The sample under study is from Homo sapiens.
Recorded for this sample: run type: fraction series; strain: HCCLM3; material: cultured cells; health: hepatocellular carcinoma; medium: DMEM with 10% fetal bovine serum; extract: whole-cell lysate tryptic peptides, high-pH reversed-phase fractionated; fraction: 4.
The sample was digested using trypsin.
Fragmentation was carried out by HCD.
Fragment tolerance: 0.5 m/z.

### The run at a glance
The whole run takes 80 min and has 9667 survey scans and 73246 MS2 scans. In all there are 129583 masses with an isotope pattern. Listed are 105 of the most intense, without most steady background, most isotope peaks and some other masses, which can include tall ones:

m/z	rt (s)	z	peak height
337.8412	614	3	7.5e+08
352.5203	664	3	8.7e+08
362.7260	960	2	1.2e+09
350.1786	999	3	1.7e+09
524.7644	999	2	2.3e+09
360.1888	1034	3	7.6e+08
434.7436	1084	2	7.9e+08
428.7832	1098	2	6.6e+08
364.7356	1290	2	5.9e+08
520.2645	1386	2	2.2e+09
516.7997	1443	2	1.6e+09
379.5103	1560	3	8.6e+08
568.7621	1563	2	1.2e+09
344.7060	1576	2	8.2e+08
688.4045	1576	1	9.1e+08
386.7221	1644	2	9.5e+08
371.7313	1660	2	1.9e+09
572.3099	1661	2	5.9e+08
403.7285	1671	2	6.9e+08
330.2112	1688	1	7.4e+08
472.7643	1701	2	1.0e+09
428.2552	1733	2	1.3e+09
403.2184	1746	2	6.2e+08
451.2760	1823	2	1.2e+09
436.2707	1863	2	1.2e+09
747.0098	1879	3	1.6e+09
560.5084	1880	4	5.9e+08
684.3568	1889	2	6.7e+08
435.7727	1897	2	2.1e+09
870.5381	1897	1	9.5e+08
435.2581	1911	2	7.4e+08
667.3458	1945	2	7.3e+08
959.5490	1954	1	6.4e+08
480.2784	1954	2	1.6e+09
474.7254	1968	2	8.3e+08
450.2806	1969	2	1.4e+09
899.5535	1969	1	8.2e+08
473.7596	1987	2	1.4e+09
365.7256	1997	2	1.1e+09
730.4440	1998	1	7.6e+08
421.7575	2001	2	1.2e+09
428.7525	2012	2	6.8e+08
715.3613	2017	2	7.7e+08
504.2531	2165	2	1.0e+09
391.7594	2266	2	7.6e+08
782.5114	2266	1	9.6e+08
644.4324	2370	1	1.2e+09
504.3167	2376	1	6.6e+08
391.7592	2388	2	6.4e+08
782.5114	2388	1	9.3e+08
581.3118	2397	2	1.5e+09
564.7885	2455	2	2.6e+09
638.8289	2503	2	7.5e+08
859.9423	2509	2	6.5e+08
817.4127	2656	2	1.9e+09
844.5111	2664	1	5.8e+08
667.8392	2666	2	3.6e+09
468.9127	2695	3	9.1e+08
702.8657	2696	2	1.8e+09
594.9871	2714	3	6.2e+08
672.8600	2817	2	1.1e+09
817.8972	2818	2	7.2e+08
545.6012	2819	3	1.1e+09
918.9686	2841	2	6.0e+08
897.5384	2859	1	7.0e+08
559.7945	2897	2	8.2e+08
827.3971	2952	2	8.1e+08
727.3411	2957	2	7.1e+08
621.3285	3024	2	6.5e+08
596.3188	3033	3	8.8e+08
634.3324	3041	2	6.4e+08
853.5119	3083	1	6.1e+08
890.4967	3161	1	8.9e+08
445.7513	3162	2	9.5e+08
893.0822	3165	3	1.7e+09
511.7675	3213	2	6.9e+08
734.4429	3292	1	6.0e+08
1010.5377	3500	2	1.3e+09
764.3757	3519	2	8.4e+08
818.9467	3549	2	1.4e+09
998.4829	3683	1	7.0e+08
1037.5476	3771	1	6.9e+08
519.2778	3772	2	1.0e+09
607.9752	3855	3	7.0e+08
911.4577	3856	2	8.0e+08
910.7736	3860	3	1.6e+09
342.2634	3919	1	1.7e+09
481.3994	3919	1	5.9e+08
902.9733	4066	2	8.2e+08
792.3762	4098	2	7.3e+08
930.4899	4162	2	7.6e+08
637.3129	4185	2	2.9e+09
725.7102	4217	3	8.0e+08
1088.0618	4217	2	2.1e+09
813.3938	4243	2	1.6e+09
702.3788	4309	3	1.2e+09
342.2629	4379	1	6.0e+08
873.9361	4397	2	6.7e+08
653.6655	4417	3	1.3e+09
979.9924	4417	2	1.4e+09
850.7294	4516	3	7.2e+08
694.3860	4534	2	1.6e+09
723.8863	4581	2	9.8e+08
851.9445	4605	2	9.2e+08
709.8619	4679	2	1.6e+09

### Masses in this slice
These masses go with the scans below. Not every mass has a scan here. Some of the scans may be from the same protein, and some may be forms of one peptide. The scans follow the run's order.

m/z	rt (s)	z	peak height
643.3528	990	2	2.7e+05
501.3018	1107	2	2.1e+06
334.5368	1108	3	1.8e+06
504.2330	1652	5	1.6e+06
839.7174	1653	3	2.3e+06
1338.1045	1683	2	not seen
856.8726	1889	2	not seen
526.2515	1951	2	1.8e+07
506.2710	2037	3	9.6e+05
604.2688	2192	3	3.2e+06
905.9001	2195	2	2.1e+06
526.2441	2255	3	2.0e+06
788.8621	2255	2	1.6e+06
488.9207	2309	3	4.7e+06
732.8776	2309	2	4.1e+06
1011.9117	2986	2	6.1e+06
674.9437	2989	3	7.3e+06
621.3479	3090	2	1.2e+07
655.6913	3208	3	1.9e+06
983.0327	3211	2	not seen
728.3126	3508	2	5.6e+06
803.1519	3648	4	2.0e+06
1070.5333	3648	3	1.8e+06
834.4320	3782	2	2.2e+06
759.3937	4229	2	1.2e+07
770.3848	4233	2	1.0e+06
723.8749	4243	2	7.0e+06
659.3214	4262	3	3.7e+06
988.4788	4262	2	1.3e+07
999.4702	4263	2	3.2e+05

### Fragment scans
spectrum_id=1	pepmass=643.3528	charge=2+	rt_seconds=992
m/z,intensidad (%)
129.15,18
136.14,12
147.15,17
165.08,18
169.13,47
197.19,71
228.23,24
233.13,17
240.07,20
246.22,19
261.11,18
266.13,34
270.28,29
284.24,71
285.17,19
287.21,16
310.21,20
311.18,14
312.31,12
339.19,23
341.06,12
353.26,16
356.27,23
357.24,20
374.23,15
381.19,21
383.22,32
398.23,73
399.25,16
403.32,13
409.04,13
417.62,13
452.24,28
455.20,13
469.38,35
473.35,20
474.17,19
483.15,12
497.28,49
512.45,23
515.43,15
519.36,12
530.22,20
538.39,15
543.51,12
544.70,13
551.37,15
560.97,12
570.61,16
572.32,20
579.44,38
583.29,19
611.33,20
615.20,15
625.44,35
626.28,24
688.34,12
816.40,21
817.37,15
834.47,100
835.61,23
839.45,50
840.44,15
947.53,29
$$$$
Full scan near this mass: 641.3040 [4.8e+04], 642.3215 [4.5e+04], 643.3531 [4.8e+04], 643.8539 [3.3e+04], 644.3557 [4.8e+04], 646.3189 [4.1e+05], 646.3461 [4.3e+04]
ID: AAPVLPTTHNHK [99%]
Fragment ions: 834.47 -> y7, 398.23 -> y3, 284.24 -> y2, 266.13 -> y2-H2O, 947.53 -> y8, 452.24 -> b5, 835.61 -> y7 isotope, 339.19 -> b4, 381.19 -> y3-NH3, 816.40 -> y7-H2O, 572.32 -> y10++, 240.07 -> b3, 129.15 -> y1-H2O, 147.15 -> y1, 399.25 -> y3 isotope

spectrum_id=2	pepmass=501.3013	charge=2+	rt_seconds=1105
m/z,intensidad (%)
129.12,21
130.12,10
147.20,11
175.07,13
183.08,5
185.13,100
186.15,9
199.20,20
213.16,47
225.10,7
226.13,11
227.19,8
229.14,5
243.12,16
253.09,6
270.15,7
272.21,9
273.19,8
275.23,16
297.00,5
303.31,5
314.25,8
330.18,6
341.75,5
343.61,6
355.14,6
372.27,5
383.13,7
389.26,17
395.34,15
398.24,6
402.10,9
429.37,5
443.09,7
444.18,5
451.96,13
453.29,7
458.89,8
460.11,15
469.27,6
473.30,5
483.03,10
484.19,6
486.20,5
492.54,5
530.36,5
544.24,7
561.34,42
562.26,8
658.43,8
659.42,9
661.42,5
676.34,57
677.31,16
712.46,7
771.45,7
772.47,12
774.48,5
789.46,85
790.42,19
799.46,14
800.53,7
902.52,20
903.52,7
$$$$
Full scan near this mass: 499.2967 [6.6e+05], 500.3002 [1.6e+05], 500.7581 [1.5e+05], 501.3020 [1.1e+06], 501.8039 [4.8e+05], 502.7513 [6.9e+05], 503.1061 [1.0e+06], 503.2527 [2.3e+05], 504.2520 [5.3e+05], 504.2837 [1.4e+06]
ID: VLLDTANKK [99%]
Fragment ions: 185.13 -> a2, 789.46 -> y7, 676.34 -> y6, 213.16 -> b2, 561.34 -> y5, 129.12 -> y1-H2O, 902.52 -> y8, 790.42 -> y7 isotope, 389.26 -> y3, 275.23 -> y2, 677.31 -> y6 isotope, 395.34 -> y7++, 451.96 -> y8++, 772.47 -> y7-NH3, 147.20 -> y1, 659.42 -> y6-NH3, 562.26 -> y5 isotope, 658.43 -> y6-H2O, 771.45 -> y7-H2O, 903.52 -> y8 isotope, 544.24 -> y5-NH3, 372.27 -> y3-NH3

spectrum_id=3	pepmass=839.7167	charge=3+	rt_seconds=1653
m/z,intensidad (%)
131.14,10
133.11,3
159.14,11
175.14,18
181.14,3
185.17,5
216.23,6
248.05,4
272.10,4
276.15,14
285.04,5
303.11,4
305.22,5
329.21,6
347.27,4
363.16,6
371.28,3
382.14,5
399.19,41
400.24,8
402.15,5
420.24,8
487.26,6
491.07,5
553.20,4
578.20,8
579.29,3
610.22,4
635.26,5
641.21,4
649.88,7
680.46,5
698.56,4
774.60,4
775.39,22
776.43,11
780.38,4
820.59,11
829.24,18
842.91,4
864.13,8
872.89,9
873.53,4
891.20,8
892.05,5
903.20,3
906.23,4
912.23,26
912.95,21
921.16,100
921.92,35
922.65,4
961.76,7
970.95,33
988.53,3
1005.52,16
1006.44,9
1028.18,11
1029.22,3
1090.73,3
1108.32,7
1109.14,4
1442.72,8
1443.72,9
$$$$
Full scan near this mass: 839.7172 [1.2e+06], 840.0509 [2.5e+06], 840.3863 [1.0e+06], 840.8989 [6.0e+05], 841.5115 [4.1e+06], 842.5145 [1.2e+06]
ID: SAGSC(cam)DVPSPFNHRPGSHLDSHR [99%]
Fragment ions: 921.16 -> y16++, 399.19 -> y3, 970.95 -> y17++, 912.23 -> y16-H2O++, 175.14 -> y1, 829.24 -> y14++, 1005.52 -> y9, 159.14 -> b2, 1028.18 -> y18++, 131.14 -> a2, 872.89 -> y15++, 1006.44 -> y9 isotope, 400.24 -> y3 isotope, 578.20 -> b6, 1108.32 -> y19++, 649.88 -> y11++, 216.23 -> b3, 285.04 -> b4-H2O, 303.11 -> b4, 780.38 -> y13++, 988.53 -> y9-NH3, 579.29 -> b6 isotope

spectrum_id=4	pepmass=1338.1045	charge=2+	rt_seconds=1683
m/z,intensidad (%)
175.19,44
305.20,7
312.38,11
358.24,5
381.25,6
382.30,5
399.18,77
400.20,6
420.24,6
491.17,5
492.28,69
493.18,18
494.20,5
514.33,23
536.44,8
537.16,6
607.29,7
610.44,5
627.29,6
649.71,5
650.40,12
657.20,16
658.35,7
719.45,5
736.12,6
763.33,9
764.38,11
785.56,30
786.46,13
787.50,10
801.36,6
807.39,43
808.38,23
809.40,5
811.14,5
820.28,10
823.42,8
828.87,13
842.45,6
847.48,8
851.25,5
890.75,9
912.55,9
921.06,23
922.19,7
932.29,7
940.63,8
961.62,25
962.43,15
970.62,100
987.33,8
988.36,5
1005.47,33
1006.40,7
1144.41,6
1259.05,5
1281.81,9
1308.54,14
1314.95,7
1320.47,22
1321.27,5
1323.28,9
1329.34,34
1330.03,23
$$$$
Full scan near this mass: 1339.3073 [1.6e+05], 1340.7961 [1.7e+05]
Compared with scan 3, the neutral mass is about 158.07 Da heavier. Shared peaks include scan 3's y1, y3, y9, y14++, y16++ and y17++. Shifted by that mass: scan 3's b6 to 736.12 (b8 here).
ID: SASAGSC(cam)DVPSPFNHRPGSHLDSHR [99%]
Fragment ions: 970.62 -> y17++, 399.18 -> y3, 175.19 -> y1, 807.39 -> a9, 1329.34 -> prec-H2O++, 1005.47 -> y9, 961.62 -> y17-H2O++, 1330.03 -> prec-NH3++, 921.06 -> y16++, 514.33 -> y4, 828.87 -> y14++, 764.38 -> y6, 312.38 -> y2, 1006.40 -> y9 isotope, 932.29 -> b10, 736.12 -> b8, 381.25 -> y3-H2O, 400.20 -> y3 isotope, 627.29 -> y5, 610.44 -> y5-NH3, 851.25 -> y7, 1259.05 -> y23++

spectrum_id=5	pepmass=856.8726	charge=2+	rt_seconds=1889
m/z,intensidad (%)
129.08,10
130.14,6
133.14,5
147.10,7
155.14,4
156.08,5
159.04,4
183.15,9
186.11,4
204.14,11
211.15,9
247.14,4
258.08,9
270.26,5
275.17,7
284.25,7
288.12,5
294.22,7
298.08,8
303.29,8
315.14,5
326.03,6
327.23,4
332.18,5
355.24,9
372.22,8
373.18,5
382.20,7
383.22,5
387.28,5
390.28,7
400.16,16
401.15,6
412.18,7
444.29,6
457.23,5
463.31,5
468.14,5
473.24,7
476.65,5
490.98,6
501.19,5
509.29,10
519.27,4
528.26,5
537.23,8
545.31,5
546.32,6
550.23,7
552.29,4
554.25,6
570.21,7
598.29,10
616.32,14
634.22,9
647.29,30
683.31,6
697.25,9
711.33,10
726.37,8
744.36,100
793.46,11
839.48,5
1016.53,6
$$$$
ID: FDHHC(cam)PWVGNC(cam)VGK [99%]
Fragment ions: 400.16 -> b3, 616.32 -> y6-H2O, 204.14 -> y2, 129.08 -> y1-H2O, 634.22 -> y6, 697.25 -> b5, 372.22 -> a3, 537.23 -> b4, 303.29 -> y3, 147.10 -> y1, 382.20 -> b3-H2O, 1016.53 -> y9, 463.31 -> y4, 519.27 -> b4-H2O, 186.11 -> y2-H2O, 159.04 -> imm. W

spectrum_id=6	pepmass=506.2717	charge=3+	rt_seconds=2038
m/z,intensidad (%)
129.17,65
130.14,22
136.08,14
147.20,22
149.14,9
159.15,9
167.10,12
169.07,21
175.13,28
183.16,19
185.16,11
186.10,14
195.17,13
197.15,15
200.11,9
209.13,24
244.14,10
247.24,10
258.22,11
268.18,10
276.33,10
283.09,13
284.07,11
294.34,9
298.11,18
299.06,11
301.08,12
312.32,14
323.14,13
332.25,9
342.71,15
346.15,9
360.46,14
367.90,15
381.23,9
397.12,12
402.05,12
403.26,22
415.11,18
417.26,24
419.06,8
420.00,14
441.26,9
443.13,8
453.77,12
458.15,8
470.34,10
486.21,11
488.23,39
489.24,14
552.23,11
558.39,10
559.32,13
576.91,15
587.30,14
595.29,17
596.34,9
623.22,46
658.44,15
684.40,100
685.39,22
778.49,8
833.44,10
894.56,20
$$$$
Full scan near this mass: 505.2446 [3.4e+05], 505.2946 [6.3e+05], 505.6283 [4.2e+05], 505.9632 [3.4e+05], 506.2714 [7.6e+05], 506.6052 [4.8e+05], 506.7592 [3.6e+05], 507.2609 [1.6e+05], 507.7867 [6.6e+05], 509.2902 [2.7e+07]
ID: AHNYHPLPVALER [99%]
Fragment ions: 684.40 -> y6, 623.22 -> b5, 488.23 -> y4, 175.13 -> y1, 209.13 -> b2, 417.26 -> y3, 685.39 -> y6 isotope, 894.56 -> y8, 595.29 -> a5, 342.71 -> y6++, 587.30 -> y5, 136.08 -> imm. Y, 489.24 -> y4 isotope, 312.32 -> b5++, 323.14 -> b3, 486.21 -> b4, 833.44 -> b7, 294.34 -> y5++

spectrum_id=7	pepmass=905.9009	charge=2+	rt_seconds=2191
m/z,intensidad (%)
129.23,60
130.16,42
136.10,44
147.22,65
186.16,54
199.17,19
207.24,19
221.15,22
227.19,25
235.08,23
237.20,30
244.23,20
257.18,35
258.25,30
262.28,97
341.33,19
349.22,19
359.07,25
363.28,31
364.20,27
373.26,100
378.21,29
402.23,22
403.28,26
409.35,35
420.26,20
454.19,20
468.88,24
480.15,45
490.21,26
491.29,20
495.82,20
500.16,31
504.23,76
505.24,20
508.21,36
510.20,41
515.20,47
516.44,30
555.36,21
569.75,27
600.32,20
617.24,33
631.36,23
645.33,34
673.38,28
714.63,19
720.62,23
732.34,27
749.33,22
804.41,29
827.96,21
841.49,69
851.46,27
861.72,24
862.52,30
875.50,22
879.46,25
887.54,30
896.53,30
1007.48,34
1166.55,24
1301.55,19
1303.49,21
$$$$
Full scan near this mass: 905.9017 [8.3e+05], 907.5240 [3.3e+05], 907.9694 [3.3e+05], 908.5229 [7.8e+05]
ID: ANANHHSFQMYTFDK [99%]
Fragment ions: 262.28 -> y2, 147.22 -> y1, 129.23 -> y1-H2O, 186.16 -> b2, 136.10 -> imm. Y, 510.20 -> y4, 508.21 -> b5, 257.18 -> b3, 409.35 -> y3, 645.33 -> b6, 1007.48 -> b9, 862.52 -> b8-NH3, 804.41 -> y6, 673.38 -> y5, 732.34 -> b7, 851.46 -> a8, 490.21 -> b5-H2O, 879.46 -> b8, 1166.55 -> y9, 1303.49 -> y10, 244.23 -> y2-H2O, 1301.55 -> b11

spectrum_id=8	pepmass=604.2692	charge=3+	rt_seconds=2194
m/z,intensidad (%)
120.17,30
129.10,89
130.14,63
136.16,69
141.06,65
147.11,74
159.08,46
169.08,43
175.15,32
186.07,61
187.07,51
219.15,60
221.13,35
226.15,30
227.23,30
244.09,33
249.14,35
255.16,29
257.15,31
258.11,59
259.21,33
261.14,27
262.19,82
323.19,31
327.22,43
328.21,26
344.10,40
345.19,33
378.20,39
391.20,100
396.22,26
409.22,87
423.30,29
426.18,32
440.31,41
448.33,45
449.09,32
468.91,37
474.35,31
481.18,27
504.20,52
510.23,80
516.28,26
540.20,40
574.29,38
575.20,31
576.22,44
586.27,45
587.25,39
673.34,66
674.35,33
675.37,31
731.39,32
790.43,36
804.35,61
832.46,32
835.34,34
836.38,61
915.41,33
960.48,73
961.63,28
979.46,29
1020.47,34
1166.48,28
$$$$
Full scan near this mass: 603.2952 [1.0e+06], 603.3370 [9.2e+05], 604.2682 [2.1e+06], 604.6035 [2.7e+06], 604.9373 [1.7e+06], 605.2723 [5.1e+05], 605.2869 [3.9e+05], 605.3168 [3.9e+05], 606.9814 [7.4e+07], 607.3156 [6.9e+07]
The same neutral mass as scan 7, in a different charge state and at about the same time. Shared peaks include scan 7's b3, y1, y2, y3, y4, y5, y6 and y9.
ID: ANANHHSFQMYTFDK [99%]
Fragment ions: 409.22 -> y3, 262.19 -> y2, 510.23 -> y4, 147.11 -> y1, 136.16 -> imm. Y, 673.34 -> y5, 186.07 -> b2, 804.35 -> y6, 504.20 -> b9++, 440.31 -> b8++, 540.20 -> y8++, 674.35 -> y5 isotope, 323.19 -> b6++, 257.15 -> b3, 120.17 -> imm. F, 979.46 -> a9, 1166.48 -> y9, 481.18 -> y11+++

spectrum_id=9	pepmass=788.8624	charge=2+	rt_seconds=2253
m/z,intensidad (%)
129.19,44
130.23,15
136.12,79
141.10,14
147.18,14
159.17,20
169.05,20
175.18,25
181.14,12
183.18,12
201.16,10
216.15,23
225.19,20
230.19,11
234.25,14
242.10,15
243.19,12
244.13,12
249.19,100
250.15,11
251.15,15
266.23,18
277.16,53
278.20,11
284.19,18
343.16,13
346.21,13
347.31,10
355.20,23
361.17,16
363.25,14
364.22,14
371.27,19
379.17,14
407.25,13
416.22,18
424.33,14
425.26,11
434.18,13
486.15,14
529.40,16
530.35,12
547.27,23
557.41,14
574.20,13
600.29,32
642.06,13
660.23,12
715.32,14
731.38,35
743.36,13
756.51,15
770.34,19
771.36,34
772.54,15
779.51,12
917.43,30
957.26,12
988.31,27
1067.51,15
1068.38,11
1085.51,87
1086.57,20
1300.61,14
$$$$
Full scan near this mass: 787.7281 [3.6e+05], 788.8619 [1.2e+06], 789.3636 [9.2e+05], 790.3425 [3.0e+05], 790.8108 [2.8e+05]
ID: IYSQPAWMNDSHK [99%]
Fragment ions: 249.19 -> a2, 1085.51 -> y9, 136.12 -> imm. Y, 277.16 -> b2, 129.19 -> y1-H2O, 731.38 -> y6, 600.29 -> y5, 917.43 -> y7, 988.31 -> y8, 159.17 -> imm. W, 1086.57 -> y9 isotope, 371.27 -> y3, 284.19 -> y2, 266.23 -> y2-H2O, 1067.51 -> y9-H2O, 1300.61 -> y11, 486.15 -> y4, 364.22 -> b3, 147.18 -> y1, 346.21 -> b3-H2O, 660.23 -> b6, 1068.38 -> y9-H2O isotope

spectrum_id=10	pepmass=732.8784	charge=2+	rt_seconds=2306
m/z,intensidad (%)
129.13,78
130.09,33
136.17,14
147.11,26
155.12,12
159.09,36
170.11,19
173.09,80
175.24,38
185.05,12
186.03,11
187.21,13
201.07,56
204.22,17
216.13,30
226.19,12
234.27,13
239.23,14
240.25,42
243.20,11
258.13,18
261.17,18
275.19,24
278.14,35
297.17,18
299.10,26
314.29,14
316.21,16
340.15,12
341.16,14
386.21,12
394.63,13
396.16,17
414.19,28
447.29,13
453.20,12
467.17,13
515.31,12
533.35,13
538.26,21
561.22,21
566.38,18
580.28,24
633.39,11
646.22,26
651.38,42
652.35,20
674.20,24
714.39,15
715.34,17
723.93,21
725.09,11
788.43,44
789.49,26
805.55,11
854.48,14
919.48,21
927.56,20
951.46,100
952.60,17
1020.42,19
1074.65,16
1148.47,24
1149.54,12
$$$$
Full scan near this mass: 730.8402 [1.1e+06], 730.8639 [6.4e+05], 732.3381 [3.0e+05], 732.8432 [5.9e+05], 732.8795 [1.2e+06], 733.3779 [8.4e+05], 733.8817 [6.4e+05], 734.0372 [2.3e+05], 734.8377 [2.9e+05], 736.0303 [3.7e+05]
ID: SLGQKPGGSDFLMK [99%]
Fragment ions: 951.46 -> y9, 173.09 -> a2, 129.13 -> y1-H2O, 201.07 -> b2, 651.38 -> b7-NH3, 278.14 -> y2, 147.11 -> y1, 538.26 -> y4, 723.93 -> prec-H2O++, 652.35 -> b7-NH3 isotope, 927.56 -> b10, 258.13 -> b3, 952.60 -> y9 isotope, 1074.65 -> b11, 854.48 -> y8, 386.21 -> b4

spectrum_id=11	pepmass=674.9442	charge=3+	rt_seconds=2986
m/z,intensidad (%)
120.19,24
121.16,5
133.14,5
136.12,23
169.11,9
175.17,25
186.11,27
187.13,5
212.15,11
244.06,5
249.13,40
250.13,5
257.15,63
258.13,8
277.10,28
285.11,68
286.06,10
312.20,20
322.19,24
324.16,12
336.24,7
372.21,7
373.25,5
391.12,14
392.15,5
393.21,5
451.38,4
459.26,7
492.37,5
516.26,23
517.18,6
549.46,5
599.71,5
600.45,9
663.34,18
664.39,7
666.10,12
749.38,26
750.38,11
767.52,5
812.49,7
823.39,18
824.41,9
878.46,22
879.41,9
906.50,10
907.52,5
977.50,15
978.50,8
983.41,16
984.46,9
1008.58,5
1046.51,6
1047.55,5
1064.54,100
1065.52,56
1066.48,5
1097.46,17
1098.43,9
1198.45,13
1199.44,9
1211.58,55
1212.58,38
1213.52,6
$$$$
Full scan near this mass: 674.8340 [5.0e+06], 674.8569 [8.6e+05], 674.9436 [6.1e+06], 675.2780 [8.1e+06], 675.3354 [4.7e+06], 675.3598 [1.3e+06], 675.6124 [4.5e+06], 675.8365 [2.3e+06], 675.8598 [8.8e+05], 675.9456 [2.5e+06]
ID: FENVN(deam)GYTNC(cam)C(cam)FGFHR [90%]
Fragment ions: 249.13 -> a2, 277.10 -> b2, 175.17 -> y1, 120.19 -> imm. F, 516.26 -> y4, 136.12 -> imm. Y, 312.20 -> y2, 823.39 -> y6, 663.34 -> y5, 1097.46 -> y8, 983.41 -> y7, 391.12 -> b3, 1198.45 -> y9, 1199.44 -> y9 isotope, 984.46 -> y7 isotope, 1098.43 -> y8 isotope, 824.41 -> y6 isotope, 664.39 -> y5 isotope, 459.26 -> y3, 517.18 -> y4 isotope, 492.37 -> y7++, 549.46 -> y8++, 767.52 -> y12++, 599.71 -> y9++, 392.15 -> b3 isotope

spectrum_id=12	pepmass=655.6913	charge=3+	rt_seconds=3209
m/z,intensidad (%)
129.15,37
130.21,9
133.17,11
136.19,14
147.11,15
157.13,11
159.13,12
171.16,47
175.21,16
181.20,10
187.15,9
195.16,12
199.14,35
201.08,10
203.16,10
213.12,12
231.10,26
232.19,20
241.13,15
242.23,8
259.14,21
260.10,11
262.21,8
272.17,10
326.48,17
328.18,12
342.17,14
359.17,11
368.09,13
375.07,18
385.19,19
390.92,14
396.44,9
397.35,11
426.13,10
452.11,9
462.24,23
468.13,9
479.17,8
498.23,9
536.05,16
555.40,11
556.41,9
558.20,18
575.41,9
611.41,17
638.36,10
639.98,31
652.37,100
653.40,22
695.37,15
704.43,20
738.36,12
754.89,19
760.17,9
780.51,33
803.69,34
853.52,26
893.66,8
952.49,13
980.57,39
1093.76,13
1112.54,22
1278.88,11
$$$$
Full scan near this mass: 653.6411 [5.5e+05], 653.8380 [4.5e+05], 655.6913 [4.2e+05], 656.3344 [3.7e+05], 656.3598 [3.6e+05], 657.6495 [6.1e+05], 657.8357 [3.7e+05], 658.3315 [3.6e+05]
ID: EETPTEGGALSLKPGLPIR [99%]
Fragment ions: 652.37 -> y6, 980.57 -> y9, 803.69 -> y16++, 780.51 -> y7, 639.98 -> y13++, 231.10 -> a2, 653.40 -> y6 isotope, 259.14 -> b2, 704.43 -> y14++, 385.19 -> y3, 754.89 -> y15++, 558.20 -> b5, 611.41 -> y12++, 175.21 -> y1, 342.17 -> b3-H2O, 390.92 -> y7++, 1093.76 -> y10, 555.40 -> y5, 1278.88 -> y13, 498.23 -> y4, 893.66 -> y8

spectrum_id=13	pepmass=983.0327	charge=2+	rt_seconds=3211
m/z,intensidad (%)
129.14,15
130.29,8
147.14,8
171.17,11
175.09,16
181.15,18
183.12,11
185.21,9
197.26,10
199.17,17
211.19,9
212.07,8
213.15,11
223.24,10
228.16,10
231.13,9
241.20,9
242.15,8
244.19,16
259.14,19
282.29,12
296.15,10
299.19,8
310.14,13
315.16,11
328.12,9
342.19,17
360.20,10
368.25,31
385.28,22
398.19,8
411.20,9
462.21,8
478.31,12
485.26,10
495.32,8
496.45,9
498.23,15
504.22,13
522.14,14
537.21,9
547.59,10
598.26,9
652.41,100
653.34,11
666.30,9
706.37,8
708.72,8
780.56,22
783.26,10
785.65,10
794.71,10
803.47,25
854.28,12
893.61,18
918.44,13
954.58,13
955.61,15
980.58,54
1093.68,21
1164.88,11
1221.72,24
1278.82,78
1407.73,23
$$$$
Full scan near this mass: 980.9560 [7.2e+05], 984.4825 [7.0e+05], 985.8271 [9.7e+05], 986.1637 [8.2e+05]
Same neutral mass as scan 12, in a different charge state and at about the same time. Shared peaks include that scan's y4, y6, y7, y8, y9, y10, y13 and y16++.
ID: EETPTEGGALSLKPGLPIR [99%]
Fragment ions: 652.41 -> y6, 1278.82 -> y13, 980.58 -> y9, 368.25 -> y3-NH3, 803.47 -> y16++, 1221.72 -> y12, 1407.73 -> y14, 780.56 -> y7, 385.28 -> y3, 1093.68 -> y10, 259.14 -> b2, 893.61 -> y8, 342.19 -> b3-H2O, 175.09 -> y1, 498.23 -> y4, 854.28 -> b9-H2O or y17++, 653.34 -> y6 isotope, 1164.88 -> y11, 360.20 -> b3, 547.59 -> y10++, 783.26 -> b8-H2O, 231.13 -> a2

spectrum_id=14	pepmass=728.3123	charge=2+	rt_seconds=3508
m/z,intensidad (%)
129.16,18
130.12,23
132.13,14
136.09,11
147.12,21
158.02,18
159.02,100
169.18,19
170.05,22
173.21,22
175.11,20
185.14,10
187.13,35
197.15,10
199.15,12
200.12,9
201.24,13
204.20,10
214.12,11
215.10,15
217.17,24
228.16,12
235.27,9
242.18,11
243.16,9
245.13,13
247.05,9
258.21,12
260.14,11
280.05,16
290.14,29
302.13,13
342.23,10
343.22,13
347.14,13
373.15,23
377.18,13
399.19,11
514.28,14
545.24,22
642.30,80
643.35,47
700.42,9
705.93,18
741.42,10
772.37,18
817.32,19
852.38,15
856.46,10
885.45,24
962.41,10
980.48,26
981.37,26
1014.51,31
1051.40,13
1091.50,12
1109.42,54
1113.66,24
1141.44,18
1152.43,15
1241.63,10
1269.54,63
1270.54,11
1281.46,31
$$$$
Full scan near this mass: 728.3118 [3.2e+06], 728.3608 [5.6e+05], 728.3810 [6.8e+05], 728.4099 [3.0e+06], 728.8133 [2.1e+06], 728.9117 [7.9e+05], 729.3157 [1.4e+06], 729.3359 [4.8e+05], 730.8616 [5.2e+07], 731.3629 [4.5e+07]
ID: WC(cam)EYGLTFTEK with a sodium ion in place of a proton (+21.982 Da); the site is not settled [90%]
Fragment ions: 1269.54 -> y10, 1109.42 -> y9, 980.48 -> y8, 130.12 -> y1-NH3, 147.12 -> y1, 817.32 -> y7, 129.16 -> y1-H2O, 347.14 -> b2, 1091.50 -> y9-H2O, 136.09 -> imm. Y, 1270.54 -> y10 isotope, 399.19 -> y3, 962.41 -> y8-H2O

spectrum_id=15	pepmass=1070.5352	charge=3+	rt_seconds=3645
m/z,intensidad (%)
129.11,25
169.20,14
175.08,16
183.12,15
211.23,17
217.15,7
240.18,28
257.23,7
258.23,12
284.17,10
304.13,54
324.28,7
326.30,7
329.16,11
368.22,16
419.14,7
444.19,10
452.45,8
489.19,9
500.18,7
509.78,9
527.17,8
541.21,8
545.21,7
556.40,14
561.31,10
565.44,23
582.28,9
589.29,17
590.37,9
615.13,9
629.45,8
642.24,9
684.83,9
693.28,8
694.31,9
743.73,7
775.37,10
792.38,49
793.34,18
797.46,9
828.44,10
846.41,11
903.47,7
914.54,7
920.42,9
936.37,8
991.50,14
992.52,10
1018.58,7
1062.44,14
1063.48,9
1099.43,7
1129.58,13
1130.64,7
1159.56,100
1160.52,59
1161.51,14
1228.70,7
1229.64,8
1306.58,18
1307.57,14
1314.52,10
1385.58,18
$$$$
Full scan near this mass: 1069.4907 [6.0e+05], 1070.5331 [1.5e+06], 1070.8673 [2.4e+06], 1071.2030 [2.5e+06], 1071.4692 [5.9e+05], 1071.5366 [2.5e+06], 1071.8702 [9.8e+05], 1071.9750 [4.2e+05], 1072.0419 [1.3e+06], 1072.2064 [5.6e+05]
ID: EKPLIQHPIDSQVAMSEFPAAQPLYDER [98%]
Fragment ions: 1159.56 -> y10, 1160.52 -> y10 isotope, 304.13 -> y2, 792.38 -> y6, 240.18 -> b2-H2O, 1306.58 -> y11, 793.34 -> y6 isotope, 175.08 -> y1, 1307.57 -> y11 isotope, 991.50 -> y8, 1062.44 -> y9, 258.23 -> b2, 846.41 -> b7, 992.52 -> y8 isotope, 775.37 -> y6-NH3, 828.44 -> b7-H2O, 920.42 -> y7, 1063.48 -> y9 isotope, 694.31 -> b12++, 582.28 -> y4, 419.14 -> y3

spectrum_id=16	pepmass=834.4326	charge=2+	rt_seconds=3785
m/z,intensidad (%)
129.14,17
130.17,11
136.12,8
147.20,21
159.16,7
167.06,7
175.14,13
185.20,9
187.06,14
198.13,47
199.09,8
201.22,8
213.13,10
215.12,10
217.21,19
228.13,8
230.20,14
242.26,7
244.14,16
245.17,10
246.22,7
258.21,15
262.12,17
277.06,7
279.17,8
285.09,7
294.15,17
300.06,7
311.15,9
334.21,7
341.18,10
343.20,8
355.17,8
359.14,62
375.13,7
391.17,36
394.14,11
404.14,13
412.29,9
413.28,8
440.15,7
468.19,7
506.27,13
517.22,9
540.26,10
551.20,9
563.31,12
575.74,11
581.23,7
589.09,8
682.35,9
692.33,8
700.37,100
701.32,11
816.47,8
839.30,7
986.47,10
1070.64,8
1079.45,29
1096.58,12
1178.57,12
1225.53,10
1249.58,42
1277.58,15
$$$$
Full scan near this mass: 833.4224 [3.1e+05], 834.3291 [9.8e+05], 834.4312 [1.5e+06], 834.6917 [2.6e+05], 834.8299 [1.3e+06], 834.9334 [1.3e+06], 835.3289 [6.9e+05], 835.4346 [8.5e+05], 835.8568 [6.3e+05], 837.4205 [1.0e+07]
ID: KAQDEGLLSDVVPFK + a sodium ion in place of a proton (+21.982 Da) (site open) [90%]
Fragment ions: 1249.58 -> a12, 391.17 -> y3, 1079.45 -> b10, 147.20 -> y1, 129.14 -> y1-H2O, 294.15 -> y2, 1277.58 -> b12, 1178.57 -> b11, 1096.58 -> y10, 1225.53 -> y11, 311.15 -> b3-NH3, 300.06 -> a3, 277.06 -> y2-NH3

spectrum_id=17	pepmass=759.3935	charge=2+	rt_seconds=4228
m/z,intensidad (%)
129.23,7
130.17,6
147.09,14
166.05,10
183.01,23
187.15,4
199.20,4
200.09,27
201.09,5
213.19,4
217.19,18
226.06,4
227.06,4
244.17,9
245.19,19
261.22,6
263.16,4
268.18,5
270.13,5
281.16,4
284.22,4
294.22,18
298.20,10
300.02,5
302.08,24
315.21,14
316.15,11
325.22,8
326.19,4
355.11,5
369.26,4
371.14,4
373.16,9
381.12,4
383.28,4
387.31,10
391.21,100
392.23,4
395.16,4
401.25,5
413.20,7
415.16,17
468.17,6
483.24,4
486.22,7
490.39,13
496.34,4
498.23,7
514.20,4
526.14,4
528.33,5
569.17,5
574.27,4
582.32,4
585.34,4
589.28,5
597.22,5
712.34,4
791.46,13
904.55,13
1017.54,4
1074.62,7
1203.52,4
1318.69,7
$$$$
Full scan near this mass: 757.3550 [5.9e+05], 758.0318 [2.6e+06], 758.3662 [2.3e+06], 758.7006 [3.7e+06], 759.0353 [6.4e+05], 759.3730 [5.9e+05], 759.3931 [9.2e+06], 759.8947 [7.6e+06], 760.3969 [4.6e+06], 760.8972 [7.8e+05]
Compared with scan 16, the neutral mass is about 150.08 Da lighter. Recurring here: that scan's y1, y2 and y3.
ID: AQDEGLLSDVVPFK [99%]
Fragment ions: 391.21 -> y3, 200.09 -> b2, 183.01 -> b2-NH3, 294.22 -> y2, 315.21 -> b3, 147.09 -> y1, 791.46 -> y7, 490.39 -> y4, 904.55 -> y8, 298.20 -> b3-NH3, 387.31 -> y7-H2O++, 373.16 -> y3-H2O, 1318.69 -> y12, 129.23 -> y1-H2O, 1074.62 -> y10, 589.28 -> y5, 597.22 -> b6-NH3, 392.23 -> y3 isotope, 483.24 -> b5-H2O, 1017.54 -> y9

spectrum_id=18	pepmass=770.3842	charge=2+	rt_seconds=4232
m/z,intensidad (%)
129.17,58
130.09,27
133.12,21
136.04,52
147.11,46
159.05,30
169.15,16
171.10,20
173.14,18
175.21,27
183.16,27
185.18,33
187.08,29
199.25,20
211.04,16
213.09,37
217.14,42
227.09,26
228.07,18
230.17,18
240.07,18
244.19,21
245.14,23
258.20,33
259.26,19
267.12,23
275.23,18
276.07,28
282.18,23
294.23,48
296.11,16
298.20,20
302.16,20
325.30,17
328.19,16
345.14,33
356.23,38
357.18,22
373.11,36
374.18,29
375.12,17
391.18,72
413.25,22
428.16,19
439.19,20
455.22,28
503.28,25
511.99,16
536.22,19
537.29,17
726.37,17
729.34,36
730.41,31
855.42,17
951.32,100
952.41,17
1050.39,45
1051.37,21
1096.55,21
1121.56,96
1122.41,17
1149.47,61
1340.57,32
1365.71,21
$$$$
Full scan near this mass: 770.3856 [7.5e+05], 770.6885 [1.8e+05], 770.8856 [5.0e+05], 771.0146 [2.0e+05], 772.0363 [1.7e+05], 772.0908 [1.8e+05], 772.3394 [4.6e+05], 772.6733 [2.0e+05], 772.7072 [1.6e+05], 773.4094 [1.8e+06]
Relative to scan 17, the neutral mass is about 21.98 Da heavier. The peaks in common include that scan's y1, y2 and y3. Moved by the same mass: that scan's y10 to 1096.55, y12 to 1340.57.
ID: AQDEGLLSDVVPFK and a sodium ion in place of a proton (+21.982 Da), position not fixed by the fragments [90%]
Fragment ions: 951.32 -> b9, 391.18 -> y3, 1149.47 -> b11, 294.23 -> y2, 147.11 -> y1, 1050.39 -> b10, 373.11 -> y3-H2O, 1340.57 -> y12, 276.07 -> y2-H2O, 183.16 -> b2-NH3, 1096.55 -> y10, 1051.37 -> b10 isotope, 726.37 -> y6, 952.41 -> b9 isotope

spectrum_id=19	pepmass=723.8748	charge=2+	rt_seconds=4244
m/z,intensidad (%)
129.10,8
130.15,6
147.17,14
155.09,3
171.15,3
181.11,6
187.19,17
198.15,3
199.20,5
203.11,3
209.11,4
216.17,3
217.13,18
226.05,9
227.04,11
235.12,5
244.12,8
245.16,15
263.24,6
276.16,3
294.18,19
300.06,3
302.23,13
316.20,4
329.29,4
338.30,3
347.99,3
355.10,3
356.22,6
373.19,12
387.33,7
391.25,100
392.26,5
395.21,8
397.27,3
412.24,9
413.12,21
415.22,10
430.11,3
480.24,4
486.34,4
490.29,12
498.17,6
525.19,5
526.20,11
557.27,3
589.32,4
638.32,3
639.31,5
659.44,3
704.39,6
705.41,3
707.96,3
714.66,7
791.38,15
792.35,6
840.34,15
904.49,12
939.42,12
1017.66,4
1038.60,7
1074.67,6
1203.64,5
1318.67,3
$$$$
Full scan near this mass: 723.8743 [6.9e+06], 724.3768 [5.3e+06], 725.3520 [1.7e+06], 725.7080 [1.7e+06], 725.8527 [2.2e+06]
Compared with scan 17, this peptide measures about 71.04 Da lighter. The peaks in common include scan 17's y3, y4, y5, y7, y8, y9, y10 and y12. Moved by the same mass: that scan's b3 to 244.12 (b2 here).
ID: QDEGLLSDVVPFK [99%]
Fragment ions: 391.25 -> y3, 413.12 -> b4-NH3, 294.18 -> y2, 840.34 -> b8-H2O, 791.38 -> y7, 147.17 -> y1, 904.49 -> y8, 490.29 -> y4, 939.42 -> b9-H2O, 373.19 -> b3 or y3-H2O, 227.04 -> b2-NH3, 526.20 -> b5-NH3, 226.05 -> b2-H2O, 412.24 -> b4-H2O, 244.12 -> b2, 129.10 -> y1-H2O, 1038.60 -> b10-H2O, 704.39 -> y6, 356.22 -> b3-NH3, 792.35 -> y7 isotope, 1074.67 -> y10, 639.31 -> b6-NH3, 525.19 -> b5-H2O, 1203.64 -> y11, 392.26 -> y3 isotope, 1017.66 -> y9, 589.32 -> y5, 1318.67 -> y12, 638.32 -> b6-H2O, 430.11 -> b4, 355.10 -> b3-H2O, 705.41 -> y6 isotope, 276.16 -> y2-H2O, 216.17 -> a2

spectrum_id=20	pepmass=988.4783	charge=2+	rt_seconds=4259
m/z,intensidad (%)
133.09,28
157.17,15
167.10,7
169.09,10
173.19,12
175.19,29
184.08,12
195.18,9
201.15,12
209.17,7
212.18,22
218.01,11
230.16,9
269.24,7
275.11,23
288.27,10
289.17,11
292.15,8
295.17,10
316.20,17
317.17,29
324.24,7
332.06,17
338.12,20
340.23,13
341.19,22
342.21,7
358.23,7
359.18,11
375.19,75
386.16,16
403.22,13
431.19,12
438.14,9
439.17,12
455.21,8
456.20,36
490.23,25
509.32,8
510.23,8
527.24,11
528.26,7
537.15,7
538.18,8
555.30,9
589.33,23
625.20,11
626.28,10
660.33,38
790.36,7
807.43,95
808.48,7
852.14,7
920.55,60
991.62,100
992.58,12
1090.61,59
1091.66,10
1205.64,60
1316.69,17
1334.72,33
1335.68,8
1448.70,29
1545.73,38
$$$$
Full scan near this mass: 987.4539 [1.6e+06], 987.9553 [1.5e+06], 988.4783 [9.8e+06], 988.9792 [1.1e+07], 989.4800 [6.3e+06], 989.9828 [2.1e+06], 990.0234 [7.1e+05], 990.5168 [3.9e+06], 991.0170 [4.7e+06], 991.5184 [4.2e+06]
ID: VGC(cam)NPNEDVAIFAVDSLR [99%]
Fragment ions: 991.62 -> y9, 807.43 -> y7, 375.19 -> y3, 920.55 -> y8, 1205.64 -> y11, 1090.61 -> y10, 660.33 -> y6, 1545.73 -> y14, 1334.72 -> y12, 1448.70 -> y13, 175.19 -> y1, 317.17 -> b3, 490.23 -> y4, 589.33 -> y5, 1316.69 -> y12-H2O or b12, 157.17 -> b2, 403.22 -> a4, 992.58 -> y9 isotope, 431.19 -> b4, 289.17 -> a3, 625.20 -> b6-NH3, 1091.66 -> y10 isotope, 288.27 -> y2, 510.23 -> b5-H2O, 1335.68 -> y12 isotope, 808.48 -> y7 isotope, 358.23 -> y3-NH3, 790.36 -> y7-NH3, 528.26 -> b5

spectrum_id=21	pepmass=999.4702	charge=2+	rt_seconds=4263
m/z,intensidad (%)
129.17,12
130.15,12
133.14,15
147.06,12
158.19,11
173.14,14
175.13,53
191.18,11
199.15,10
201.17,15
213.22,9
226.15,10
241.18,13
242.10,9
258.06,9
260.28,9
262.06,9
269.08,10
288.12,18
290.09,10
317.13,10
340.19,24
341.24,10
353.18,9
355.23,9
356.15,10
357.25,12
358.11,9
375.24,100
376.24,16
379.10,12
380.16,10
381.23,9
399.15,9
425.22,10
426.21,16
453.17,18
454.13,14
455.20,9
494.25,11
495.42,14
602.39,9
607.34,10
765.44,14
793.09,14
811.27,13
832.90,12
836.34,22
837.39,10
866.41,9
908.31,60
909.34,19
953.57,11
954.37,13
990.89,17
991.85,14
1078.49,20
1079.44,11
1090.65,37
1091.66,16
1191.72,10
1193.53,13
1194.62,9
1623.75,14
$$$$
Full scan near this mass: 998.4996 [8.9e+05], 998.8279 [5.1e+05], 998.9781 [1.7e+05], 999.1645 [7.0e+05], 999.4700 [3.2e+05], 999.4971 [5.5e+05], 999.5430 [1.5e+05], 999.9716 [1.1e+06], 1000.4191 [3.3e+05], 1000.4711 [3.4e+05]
Against scan 20, the neutral mass is about 21.98 Da heavier. The peaks in common include scan 20's b3, y1, y2, y3 and y10.
ID: VGC(cam)NPNEDVAIFAVDSLR and a sodium ion in place of a proton (+21.982 Da), position not fixed by the fragments [90%]
Fragment ions: 375.24 -> y3, 908.31 -> b8, 175.13 -> y1, 1090.65 -> y10, 1078.49 -> b10, 909.34 -> b8 isotope, 288.12 -> y2, 376.24 -> y3 isotope, 1091.66 -> y10 isotope, 1623.75 -> b15, 357.25 -> y3-H2O, 129.17 -> a2, 158.19 -> y1-NH3, 1079.44 -> b10 isotope, 317.13 -> b3

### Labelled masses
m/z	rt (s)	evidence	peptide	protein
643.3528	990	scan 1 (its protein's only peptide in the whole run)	AAPVLPTTHNHK	ABL2 (rests on one peptide)
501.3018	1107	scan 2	VLLDTANKK	ASNS
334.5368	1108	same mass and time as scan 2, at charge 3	VLLDTANKK	ASNS
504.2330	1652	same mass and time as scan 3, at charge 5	SAGSC(cam)DVPSPFNHRPGSHLDSHR	DBN1
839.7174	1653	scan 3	SAGSC(cam)DVPSPFNHRPGSHLDSHR	DBN1
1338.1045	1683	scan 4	SASAGSC(cam)DVPSPFNHRPGSHLDSHR	DBN1
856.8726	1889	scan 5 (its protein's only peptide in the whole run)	FDHHC(cam)PWVGNC(cam)VGK	ZDHHC9 (or a close relative) (rests on one peptide)
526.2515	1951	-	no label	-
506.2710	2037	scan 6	AHNYHPLPVALER	OAT
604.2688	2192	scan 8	ANANHHSFQMYTFDK	VAV2
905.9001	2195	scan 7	ANANHHSFQMYTFDK	VAV2
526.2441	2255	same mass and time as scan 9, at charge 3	IYSQPAWMNDSHK	TUT7
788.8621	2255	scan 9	IYSQPAWMNDSHK	TUT7
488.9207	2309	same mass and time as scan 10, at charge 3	SLGQKPGGSDFLMK	ENSA
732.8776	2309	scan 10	SLGQKPGGSDFLMK	ENSA
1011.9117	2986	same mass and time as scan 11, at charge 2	FENVN(deam)GYTNC(cam)C(cam)FGFHR	ASNS
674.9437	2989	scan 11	FENVN(deam)GYTNC(cam)C(cam)FGFHR	ASNS
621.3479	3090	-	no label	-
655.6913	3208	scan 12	EETPTEGGALSLKPGLPIR	LRBA
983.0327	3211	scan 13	EETPTEGGALSLKPGLPIR	LRBA
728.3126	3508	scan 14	WC(cam)EYGLTFTEK with a sodium ion in place of a proton (+21.982 Da); the site is not settled	VDAC2
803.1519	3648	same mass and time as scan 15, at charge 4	EKPLIQHPIDSQVAMSEFPAAQPLYDER	DIAPH2
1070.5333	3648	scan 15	EKPLIQHPIDSQVAMSEFPAAQPLYDER	DIAPH2
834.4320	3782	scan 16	KAQDEGLLSDVVPFK with a sodium ion in place of a proton (+21.982 Da) (unlocalised)	HADHB
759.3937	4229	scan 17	AQDEGLLSDVVPFK	HADHB
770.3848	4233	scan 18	AQDEGLLSDVVPFK and a sodium ion in place of a proton (+21.982 Da), position not fixed by the fragments	HADHB
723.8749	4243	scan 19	QDEGLLSDVVPFK	HADHB
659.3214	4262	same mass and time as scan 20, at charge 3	VGC(cam)NPNEDVAIFAVDSLR	ARFGEF1 (or a close relative)
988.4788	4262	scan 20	VGC(cam)NPNEDVAIFAVDSLR	ARFGEF1 (or a close relative)
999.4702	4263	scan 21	VGC(cam)NPNEDVAIFAVDSLR + a sodium ion in place of a proton (+21.982 Da) (site open)	ARFGEF1 (or a close relative)

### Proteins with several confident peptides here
- Scans 2 and 11: 2 peptides of Asparagine synthetase [glutamine-hydrolyzing] (ASNS, P08243). These scans cover residues 34-49 and 124-132 of its 561 residues.
- Scans 3 and 4: 2 peptides of Drebrin (DBN1, Q16643). These scans cover residues 302-326 of its 649 residues.
- Scans 16, 17, 18 and 19: 3 peptides of Trifunctional enzyme subunit beta, mitochondrial (HADHB, P55084). These scans cover residues 254-268 of its 474 residues.